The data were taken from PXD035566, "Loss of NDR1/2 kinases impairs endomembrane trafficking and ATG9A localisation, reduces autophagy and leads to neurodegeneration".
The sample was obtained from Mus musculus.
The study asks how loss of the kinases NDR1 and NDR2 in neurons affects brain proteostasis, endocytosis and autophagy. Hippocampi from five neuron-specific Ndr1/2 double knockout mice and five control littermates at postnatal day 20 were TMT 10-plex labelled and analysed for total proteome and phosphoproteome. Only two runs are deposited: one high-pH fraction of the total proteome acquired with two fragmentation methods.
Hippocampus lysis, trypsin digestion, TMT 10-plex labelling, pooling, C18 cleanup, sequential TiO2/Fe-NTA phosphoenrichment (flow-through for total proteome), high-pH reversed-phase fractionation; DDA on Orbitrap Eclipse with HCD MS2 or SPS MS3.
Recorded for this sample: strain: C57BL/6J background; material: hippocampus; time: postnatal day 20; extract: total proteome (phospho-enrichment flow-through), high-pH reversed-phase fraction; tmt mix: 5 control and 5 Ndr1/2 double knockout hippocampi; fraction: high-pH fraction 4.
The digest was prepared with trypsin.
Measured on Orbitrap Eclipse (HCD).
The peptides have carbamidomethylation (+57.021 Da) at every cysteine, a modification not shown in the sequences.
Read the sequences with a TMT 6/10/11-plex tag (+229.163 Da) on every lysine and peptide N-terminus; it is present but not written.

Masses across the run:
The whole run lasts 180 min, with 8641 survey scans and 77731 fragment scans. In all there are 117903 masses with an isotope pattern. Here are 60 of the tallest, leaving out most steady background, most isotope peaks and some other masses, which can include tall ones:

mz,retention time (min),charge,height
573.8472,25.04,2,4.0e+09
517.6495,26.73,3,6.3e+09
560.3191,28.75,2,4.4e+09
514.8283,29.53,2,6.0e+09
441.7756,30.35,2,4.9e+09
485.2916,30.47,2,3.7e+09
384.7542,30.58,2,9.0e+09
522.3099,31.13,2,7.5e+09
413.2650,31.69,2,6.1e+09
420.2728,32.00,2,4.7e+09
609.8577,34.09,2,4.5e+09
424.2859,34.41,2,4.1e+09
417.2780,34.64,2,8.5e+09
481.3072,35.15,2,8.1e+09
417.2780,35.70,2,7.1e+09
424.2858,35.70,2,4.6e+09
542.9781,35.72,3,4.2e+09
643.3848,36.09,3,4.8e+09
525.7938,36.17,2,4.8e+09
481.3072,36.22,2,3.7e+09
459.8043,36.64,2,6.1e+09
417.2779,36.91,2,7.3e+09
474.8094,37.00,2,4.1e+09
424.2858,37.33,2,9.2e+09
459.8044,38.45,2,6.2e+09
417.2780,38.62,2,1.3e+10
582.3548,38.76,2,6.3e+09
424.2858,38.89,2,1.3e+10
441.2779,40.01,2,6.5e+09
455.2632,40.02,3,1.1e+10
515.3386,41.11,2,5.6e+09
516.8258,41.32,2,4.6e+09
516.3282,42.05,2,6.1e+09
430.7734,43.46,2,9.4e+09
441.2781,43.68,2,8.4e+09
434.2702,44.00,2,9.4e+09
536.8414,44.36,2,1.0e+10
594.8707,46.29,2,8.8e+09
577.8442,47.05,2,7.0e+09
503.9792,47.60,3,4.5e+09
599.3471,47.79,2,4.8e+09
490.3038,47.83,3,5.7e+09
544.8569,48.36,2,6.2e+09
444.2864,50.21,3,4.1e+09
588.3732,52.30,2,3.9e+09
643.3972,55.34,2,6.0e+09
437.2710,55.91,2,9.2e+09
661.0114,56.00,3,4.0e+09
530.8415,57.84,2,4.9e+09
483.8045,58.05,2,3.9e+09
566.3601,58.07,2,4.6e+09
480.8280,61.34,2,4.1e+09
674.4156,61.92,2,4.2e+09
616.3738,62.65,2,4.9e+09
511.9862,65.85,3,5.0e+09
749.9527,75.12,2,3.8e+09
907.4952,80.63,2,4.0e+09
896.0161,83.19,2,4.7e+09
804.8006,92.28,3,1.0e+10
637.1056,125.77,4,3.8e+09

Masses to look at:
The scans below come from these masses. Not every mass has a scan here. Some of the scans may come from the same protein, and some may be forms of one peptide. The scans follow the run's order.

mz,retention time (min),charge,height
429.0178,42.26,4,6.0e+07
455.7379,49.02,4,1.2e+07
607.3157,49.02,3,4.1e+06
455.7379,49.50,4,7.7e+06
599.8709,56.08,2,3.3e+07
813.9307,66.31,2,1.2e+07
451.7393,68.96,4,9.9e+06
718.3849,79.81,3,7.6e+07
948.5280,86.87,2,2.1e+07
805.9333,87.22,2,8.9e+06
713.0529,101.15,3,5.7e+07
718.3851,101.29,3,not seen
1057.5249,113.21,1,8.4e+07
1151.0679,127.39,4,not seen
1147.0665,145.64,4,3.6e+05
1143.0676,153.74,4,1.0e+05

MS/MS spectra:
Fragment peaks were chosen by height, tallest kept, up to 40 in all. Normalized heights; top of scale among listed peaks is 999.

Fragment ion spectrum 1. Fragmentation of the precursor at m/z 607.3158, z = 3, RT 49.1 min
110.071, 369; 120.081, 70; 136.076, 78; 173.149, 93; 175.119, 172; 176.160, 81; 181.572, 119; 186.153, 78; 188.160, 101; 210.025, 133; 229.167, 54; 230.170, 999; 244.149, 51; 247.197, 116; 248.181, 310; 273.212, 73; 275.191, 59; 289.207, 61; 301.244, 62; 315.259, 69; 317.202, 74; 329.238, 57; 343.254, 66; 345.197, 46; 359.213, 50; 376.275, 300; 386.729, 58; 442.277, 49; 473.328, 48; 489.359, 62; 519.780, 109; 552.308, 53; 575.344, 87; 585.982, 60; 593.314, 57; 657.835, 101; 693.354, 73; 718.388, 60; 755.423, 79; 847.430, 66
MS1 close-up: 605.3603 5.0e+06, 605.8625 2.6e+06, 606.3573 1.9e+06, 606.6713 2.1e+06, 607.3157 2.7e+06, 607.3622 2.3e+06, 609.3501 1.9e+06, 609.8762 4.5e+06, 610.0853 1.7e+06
Annotation: y_1 175.119 | b_1 317.202 | b_5^2 386.729 | b_7^2 519.780 | b_8^2 593.314 | b_9^2 657.835 | b_10^2 693.354 | y_4-CH4SO 442.277 | y_6-CH4SO 718.388 | y_7-CH4SO 847.430 | b_5-NH3 755.423 | a_1 289.207 | precursor-CH4SO^3 585.982 | H immonium 110.071 | F immonium 120.081 | intact tag 230.170
Proposed sequence: SRLGEHEFEALM(ox)R (confidence 0.99)
Protein: Beta-adducin (Add2, Q9QYB8)

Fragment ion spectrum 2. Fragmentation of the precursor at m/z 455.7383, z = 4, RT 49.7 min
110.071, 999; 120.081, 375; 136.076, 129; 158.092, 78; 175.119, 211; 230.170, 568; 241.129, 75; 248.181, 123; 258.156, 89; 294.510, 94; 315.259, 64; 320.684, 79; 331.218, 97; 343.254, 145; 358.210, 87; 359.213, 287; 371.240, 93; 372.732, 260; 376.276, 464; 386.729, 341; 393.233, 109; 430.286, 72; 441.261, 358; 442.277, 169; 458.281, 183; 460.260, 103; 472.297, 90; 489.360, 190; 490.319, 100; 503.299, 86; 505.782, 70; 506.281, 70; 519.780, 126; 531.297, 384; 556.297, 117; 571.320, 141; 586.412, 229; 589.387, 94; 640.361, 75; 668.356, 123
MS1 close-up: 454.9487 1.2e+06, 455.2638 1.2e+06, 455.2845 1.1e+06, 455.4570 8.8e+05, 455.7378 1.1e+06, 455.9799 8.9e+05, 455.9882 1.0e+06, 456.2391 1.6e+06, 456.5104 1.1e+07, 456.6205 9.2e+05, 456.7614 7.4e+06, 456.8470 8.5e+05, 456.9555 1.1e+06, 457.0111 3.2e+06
The same neutral mass as scan 1, in a different charge state. Recurring here: scan 1's b_5^2, b_7^2 and y_1.
Annotation: y_1 175.119 | y_4 506.281 | b_5^2 386.729 | b_7^2 519.780 | y_1-NH3 158.092 | y_2-CH4SO 258.156 | y_3-CH4SO 371.240 | y_4-CH4SO 442.277 | y_5-CH4SO 571.320 | H immonium 110.071 | F immonium 120.081 | intact tag 230.170
Proposed sequence: SRLGEHEFEALM(ox)R (confidence 0.70)
Protein: Beta-adducin (Add2, Q9QYB8), if the peptide is right

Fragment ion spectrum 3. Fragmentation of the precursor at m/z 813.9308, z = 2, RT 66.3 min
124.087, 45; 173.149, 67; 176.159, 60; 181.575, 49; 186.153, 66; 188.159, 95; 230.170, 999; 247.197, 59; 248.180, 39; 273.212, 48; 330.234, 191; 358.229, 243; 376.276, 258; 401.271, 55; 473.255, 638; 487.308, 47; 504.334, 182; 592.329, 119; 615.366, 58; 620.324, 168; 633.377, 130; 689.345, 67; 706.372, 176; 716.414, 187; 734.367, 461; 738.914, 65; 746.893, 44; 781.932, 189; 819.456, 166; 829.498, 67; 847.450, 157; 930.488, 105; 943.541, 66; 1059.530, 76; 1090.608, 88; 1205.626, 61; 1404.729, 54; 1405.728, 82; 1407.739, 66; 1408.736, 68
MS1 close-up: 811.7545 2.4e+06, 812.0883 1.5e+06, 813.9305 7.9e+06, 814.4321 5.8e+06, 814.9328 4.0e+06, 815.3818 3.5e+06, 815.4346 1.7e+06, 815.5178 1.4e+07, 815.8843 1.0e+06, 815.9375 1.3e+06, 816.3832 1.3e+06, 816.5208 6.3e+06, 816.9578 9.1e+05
Annotation: y_1 376.276 | y_2 504.334 | y_3 633.377 | b_1 358.229 | b_2 473.255 | b_3 620.324 | b_4 734.367 | b_5 847.450 | y_2-NH3 487.308 | y_3-H2O 615.366 | y_4-CH4SO 716.414 | y_5-CH4SO 829.498 | y_6-CH4SO 943.541 | y_7-CH4SO 1090.608 | b_6-CH4SO 930.488 | b_7-CH4SO 1059.530 | a_1 330.234 | a_3 592.329 | a_4 706.372 | a_5 819.456 | precursor-CH4SO^2 781.932 | intact tag 230.170
Proposed sequence: QDFNLM(ox)EQK (confidence 0.99)
Protein: Beta-adducin (Add2, Q9QYB8)

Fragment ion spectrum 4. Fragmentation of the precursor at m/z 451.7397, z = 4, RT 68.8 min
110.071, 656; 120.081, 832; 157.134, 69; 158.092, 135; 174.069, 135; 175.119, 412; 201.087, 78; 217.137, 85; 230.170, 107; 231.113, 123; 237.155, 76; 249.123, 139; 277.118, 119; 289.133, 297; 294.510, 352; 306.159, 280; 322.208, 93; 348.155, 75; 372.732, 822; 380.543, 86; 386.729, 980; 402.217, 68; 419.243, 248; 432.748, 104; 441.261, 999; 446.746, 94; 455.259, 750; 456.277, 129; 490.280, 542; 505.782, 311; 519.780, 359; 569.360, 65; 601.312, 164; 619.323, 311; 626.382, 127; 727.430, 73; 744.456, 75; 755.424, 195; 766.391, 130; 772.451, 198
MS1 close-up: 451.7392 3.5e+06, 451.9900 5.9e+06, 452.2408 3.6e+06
Compared with scan 1, this peptide measures about 16.00 Da lighter. The peaks in common include that scan's b_5^2, b_7^2 and y_1.
Annotation: y_1 175.119 | y_2 306.159 | y_3 419.243 | y_4 490.280 | y_5 619.323 | y_6 766.391 | b_2^2 237.155 | b_4^2 322.208 | b_5 772.451 | b_5^2 386.729 | b_6^2 455.259 | b_7^2 519.780 | y_1-NH3 158.092 | y_2-NH3 289.133 | y_3-NH3 402.217 | y_5-H2O 601.312 | b_2-NH3 456.277 | b_3-NH3 569.360 | b_4-NH3 626.382 | b_5-NH3 755.424 | b_6-NH3^2 446.746 | a_5 744.456 | internal EA 201.087 | internal EF-CO 249.123 | internal EF 277.118 | internal FEA 348.155 | H immonium 110.071 | F immonium 120.081 | intact tag 230.170
Proposed sequence: SRLGEHEFEALMR (confidence 0.99)
Protein: Beta-adducin (Add2, Q9QYB8)

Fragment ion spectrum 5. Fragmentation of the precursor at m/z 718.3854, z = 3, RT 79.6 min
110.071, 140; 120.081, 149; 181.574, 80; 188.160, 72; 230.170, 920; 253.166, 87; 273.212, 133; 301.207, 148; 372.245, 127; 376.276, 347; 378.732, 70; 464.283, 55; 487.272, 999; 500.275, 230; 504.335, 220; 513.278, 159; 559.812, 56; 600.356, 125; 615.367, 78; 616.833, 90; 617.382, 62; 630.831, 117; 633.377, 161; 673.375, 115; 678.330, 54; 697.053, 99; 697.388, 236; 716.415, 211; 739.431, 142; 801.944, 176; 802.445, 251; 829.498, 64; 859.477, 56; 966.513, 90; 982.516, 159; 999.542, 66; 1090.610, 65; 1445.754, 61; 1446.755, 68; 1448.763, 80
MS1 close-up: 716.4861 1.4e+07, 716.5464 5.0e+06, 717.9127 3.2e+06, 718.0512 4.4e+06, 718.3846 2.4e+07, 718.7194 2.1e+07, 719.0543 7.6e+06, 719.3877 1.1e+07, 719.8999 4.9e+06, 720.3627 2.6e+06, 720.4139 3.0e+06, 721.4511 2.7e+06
Relative to scan 3, this peptide measures about 526.29 Da heavier. Shared peaks include scan 3's y_1, y_2 and y_3. Moved by the same mass: scan 3's b_2 to 999.542 (b_7 here).
Annotation: y_1 376.276 | y_2 504.335 | y_3 633.377 | b_1 301.207 | b_2 372.245 | b_3 487.272 | b_4 600.356 | b_5^2 378.732 | b_7 999.542 | b_7^2 500.275 | b_9^2 630.831 | y_3-H2O 615.367 | y_4-CH4SO 716.415 | y_5-CH4SO 829.498 | y_7-CH4SO 1090.610 | b_5-NH3 739.431 | b_7-NH3 982.516 | a_1 273.212 | precursor-CH4SO^3 697.053 | internal DLRQ 513.278 | F immonium 120.081 | intact tag 230.170 | precursor-CH4SO^3+i 697.388
Proposed sequence: AADLRQDFNLM(ox)EQK (confidence 0.99)
Protein: Beta-adducin (Add2, Q9QYB8)

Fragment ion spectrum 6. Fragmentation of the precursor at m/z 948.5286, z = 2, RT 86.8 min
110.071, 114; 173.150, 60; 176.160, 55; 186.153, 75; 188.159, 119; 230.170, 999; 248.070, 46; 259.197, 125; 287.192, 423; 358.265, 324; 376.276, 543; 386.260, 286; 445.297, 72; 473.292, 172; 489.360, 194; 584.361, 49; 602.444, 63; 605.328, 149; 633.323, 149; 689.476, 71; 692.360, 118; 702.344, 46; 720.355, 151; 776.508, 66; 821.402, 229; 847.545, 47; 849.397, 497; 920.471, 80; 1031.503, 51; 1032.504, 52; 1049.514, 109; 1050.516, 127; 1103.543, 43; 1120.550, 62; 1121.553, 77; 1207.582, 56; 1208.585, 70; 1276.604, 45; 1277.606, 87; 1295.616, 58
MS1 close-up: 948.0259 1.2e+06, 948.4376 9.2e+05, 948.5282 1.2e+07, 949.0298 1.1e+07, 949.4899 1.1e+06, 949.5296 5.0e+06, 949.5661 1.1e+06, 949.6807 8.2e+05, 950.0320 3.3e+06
Annotation: y_1 376.276 | y_2 489.360 | y_3 602.444 | y_4 689.476 | y_5 776.508 | y_6 847.545 | b_1 287.192 | b_2 386.260 | b_3 473.292 | b_4 633.323 | b_5 720.355 | b_6 849.397 | b_8 1049.514 | b_9 1120.550 | b_10 1207.582 | b_5-H2O 702.344 | b_8-H2O 1031.503 | b_11-H2O 1276.604 | a_1 259.197 | a_2 358.265 | a_3 445.297 | a_4 605.328 | a_5 692.360 | a_6 821.402 | internal SC 248.070 | intact tag 230.170 | b_8-H2O+i 1032.504 | b_8+i 1050.516 | b_9+i 1121.553 | b_10+i 1208.585
Proposed sequence: GVSCSEVTASSLIK (confidence 0.99)
Protein: Beta-adducin (Add2, Q9QYB8)

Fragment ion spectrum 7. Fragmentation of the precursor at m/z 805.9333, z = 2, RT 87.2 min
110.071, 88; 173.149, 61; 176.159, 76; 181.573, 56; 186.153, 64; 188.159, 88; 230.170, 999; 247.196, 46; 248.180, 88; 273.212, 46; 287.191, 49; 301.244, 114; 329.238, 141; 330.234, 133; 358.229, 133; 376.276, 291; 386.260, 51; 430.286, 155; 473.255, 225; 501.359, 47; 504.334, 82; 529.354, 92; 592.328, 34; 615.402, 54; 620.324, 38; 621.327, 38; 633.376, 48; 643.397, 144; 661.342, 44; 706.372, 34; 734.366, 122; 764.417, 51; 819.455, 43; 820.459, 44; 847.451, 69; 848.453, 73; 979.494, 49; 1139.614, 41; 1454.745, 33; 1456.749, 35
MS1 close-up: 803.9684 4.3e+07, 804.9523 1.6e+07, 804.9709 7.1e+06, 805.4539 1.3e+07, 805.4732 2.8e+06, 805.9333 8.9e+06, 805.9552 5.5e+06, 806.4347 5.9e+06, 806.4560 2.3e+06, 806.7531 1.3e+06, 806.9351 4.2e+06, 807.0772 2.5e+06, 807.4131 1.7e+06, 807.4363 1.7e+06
Relative to scan 3, this peptide measures about 15.99 Da lighter. Shared peaks include that scan's b_1, b_2, b_3, b_4, b_5, y_1, y_2 and y_3.
Annotation: y_1 376.276 | y_2 504.334 | y_3 633.376 | y_4 764.417 | b_1 358.229 | b_2 473.255 | b_3 620.324 | b_4 734.366 | b_5 847.451 | a_1 330.234 | a_3 592.328 | a_4 706.372 | a_5 819.455 | intact tag 230.170 | a_5+i 820.459 | b_5+i 848.453
Proposed sequence: QDFNLMEQK (confidence 0.99)
Protein: Beta-adducin (Add2, Q9QYB8)

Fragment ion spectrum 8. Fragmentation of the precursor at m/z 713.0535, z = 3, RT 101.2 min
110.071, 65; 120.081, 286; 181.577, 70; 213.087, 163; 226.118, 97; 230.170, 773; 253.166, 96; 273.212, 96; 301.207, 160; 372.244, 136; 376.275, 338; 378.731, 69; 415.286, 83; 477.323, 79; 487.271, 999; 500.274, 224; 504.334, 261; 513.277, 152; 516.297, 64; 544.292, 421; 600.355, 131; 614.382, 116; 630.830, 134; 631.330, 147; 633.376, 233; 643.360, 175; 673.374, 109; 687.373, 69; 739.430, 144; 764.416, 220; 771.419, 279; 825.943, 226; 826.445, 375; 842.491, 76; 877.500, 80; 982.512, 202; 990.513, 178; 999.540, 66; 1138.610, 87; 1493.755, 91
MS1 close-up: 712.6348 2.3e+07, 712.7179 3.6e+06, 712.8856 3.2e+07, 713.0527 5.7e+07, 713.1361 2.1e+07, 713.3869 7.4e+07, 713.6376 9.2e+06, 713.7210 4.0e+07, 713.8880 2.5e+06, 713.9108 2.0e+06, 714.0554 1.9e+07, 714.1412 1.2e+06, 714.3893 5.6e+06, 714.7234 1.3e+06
Against scan 5, the neutral mass is about 16.00 Da lighter. Shared peaks include that scan's b_4, b_5^2, b_7, b_7^2, b_9^2, y_1, y_2 and y_3.
Annotation: y_1 376.275 | y_2 504.334 | y_3 633.376 | y_4 764.416 | y_5 877.500 | y_7 1138.610 | y_11^2 825.943 | b_1 301.207 | b_2 372.244 | b_3 487.271 | b_4 600.355 | b_5^2 378.731 | b_7 999.540 | b_7^2 500.274 | b_9^2 630.830 | b_10^2 687.373 | b_5-NH3 739.430 | b_7-NH3 982.512 | a_1 273.212 | internal DLRQ 513.277 | F immonium 120.081 | intact tag 230.170 | b_9^2+i 631.330 | y_11^2+i 826.445
Proposed sequence: AADLRQDFNLMEQK (confidence 0.99)
Protein: Beta-adducin (Add2, Q9QYB8)
Probably mixed in: GGAEVQIFAPDVPQMHVIDHTK, charge 4, m/z 712.64; its peaks: y_2 477.323 | b_4 544.292 | y_3 614.382 | b_5 643.360 | b_6 771.419 | y_5 842.491

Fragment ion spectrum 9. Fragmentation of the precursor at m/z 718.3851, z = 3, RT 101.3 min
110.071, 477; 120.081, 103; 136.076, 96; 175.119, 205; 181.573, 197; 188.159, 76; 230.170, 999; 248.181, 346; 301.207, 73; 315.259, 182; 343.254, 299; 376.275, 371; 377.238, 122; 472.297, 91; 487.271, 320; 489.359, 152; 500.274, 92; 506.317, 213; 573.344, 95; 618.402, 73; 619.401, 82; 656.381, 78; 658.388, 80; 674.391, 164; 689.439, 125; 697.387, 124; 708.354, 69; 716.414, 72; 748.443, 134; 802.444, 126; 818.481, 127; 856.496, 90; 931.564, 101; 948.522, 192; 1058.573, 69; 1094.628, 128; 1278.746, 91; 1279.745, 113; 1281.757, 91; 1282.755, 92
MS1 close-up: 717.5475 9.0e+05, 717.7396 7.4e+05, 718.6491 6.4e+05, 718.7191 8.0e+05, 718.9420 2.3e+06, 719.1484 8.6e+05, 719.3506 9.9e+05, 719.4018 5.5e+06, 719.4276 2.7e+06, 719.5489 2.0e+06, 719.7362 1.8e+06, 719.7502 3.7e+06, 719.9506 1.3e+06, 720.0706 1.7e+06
The same precursor as scan 5, but 22 min later. Recurring here: scan 5's b_1, b_3, b_7^2 and y_1.
Annotation: y_1 376.275 | b_1 301.207 | b_3 487.271 | b_7^2 500.274 | y_4-CH4SO 716.414 | F immonium 120.081 | intact tag 230.170
Proposed sequence: AADLRQDFNLM(ox)EQK (confidence 0.90)
Protein: Beta-adducin (Add2, Q9QYB8)

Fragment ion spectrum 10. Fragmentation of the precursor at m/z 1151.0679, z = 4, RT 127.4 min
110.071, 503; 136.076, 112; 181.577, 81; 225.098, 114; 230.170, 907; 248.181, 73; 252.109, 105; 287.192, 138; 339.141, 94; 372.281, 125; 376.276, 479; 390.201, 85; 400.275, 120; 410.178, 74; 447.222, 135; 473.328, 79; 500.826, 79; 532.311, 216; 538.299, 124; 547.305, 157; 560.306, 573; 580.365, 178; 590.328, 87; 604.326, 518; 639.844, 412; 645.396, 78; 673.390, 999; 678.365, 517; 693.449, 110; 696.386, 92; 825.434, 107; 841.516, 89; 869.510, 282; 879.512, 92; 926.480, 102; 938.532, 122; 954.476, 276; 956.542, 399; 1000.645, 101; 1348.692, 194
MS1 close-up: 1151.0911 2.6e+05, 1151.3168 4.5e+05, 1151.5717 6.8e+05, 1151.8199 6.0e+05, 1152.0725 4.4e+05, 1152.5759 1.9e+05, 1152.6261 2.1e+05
Annotation: y_1 376.276 | y_6 1000.645 | y_6^2 500.826 | b_1 390.201 | b_2 447.222 | b_3 560.306 | b_4 673.390 | b_6 869.510 | b_7 956.542 | b_8^2 547.305 | b_9^2 604.326 | b_10^2 639.844 | b_11^2 696.386 | b_7-H2O 938.532 | b_8-H2O^2 538.299 | a_3 532.311 | a_4 645.396 | a_6 841.516 | internal SH 225.098 | internal HN 252.109 | internal SHN 339.141 | internal SHNA 410.178 | H immonium 110.071 | Y immonium 136.076 | intact tag 230.170
Proposed sequence: CGLLPVSHNALLVGDM(ox)AYYDFNGEM(ox)EQEADRINLQK (confidence 0.90)
Protein: Beta-adducin (Add2, Q9QYB8)

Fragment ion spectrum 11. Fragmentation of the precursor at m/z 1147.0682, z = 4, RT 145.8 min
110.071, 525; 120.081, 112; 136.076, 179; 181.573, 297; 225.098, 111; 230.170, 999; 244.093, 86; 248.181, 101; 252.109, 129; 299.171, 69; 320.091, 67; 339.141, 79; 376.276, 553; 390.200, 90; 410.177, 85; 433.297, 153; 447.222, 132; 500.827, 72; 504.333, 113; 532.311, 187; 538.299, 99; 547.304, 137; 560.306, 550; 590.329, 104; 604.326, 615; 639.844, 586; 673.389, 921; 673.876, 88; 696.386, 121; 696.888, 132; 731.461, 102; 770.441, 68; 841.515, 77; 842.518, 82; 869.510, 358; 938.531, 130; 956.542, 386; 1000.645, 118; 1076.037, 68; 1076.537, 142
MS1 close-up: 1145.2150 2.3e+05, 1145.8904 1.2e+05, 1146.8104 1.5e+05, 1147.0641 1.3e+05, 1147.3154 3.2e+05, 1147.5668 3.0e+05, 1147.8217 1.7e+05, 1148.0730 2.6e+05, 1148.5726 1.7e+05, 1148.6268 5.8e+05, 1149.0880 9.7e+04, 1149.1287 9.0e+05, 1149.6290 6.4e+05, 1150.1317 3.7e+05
Against scan 10, this peptide measures about 16.00 Da lighter. The peaks in common include scan 10's b_7, b_8^2, b_9^2, b_10^2, b_11^2, y_1, y_6 and y_6^2.
Annotation: y_1 376.276 | y_2 504.333 | y_4 731.461 | y_6 1000.645 | y_6^2 500.827 | y_16^2 1076.037 | b_1 390.200 | b_2 447.222 | b_3 560.306 | b_4 673.389 | b_5 770.441 | b_6 869.510 | b_7 956.542 | b_8^2 547.304 | b_9^2 604.326 | b_10^2 639.844 | b_11^2 696.386 | b_7-H2O 938.531 | b_8-H2O^2 538.299 | a_3 532.311 | a_6 841.515 | internal SH 225.098 | internal HN 252.109 | internal NAL 299.171 | internal GDM(ox) 320.091 | internal SHN 339.141 | internal SHNA 410.177 | H immonium 110.071 | F immonium 120.081 | Y immonium 136.076 | intact tag 230.170 | b_11^2+i 696.888 | a_6+i 842.518 | y_16^2+i 1076.537
Proposed sequence: CGLLPVSHNALLVGDM(ox)AYYDFNGEMEQEADRINLQK (confidence 0.70); alternatively CGLLPVSHNALLVGDMAYYDFNGEM(ox)EQEADRINLQK (confidence 0.15)
Localization is not certain.
Protein: Beta-adducin (Add2, Q9QYB8)

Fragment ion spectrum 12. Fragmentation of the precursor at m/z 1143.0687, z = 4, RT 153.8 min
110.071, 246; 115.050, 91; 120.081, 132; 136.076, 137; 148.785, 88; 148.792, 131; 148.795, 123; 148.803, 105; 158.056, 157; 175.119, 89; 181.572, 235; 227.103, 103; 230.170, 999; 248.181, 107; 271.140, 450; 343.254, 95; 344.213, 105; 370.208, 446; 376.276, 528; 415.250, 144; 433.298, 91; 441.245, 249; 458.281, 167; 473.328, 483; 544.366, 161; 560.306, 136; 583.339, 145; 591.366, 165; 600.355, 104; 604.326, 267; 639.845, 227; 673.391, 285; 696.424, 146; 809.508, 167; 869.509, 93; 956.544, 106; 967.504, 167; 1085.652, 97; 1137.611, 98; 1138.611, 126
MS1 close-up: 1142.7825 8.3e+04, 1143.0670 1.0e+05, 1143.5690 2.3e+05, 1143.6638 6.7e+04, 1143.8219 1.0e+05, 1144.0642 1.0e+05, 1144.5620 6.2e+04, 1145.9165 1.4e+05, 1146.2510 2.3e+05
Relative to scan 10, the neutral mass is about 32.00 Da lighter. Recurring here: that scan's b_3, b_4, b_6, b_7, b_9^2, b_10^2 and y_1.
Annotation: y_1 376.276 | b_3 560.306 | b_4 673.391 | b_6 869.509 | b_7 956.544 | b_9^2 604.326 | b_10^2 639.845 | H immonium 110.071 | F immonium 120.081 | Y immonium 136.076 | intact tag 230.170
Proposed sequence: CGLLPVSHNALLVGDMAYYDFNGEMEQEADRINLQK (confidence 0.60)
Protein: Beta-adducin (Add2, Q9QYB8), if the peptide is right

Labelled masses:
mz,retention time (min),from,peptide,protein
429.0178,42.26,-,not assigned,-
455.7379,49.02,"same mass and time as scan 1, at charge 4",SRLGEHEFEALM(ox)R,Add2
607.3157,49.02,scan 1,SRLGEHEFEALM(ox)R,Add2
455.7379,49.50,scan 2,SRLGEHEFEALM(ox)R (uncertain),"Add2, if the peptide is right"
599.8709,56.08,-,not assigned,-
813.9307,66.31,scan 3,QDFNLM(ox)EQK,Add2
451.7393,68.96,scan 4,SRLGEHEFEALMR,Add2
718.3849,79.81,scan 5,AADLRQDFNLM(ox)EQK,Add2
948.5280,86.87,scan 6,GVSCSEVTASSLIK,Add2
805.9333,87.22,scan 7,QDFNLMEQK,Add2
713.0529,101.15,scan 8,AADLRQDFNLMEQK,Add2
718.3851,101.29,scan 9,AADLRQDFNLM(ox)EQK,Add2
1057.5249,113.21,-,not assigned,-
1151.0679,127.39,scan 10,CGLLPVSHNALLVGDM(ox)AYYDFNGEM(ox)EQEADRINLQK,Add2
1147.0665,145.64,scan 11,CGLLPVSHNALLVGDM(ox)AYYDFNGEMEQEADRINLQK (site uncertain),Add2
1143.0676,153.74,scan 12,CGLLPVSHNALLVGDMAYYDFNGEMEQEADRINLQK (uncertain),"Add2, if the peptide is right"

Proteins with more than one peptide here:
- Scans 1, 3, 4, 5, 6, 7, 8, 9, 10 and 11: 5 peptides of Beta-adducin (Add2, Q9QYB8). These scans cover residues 38-51, 174-187, 241-276 and 358-370 of its 725 residues. Scans 2 and 12 may belong here too.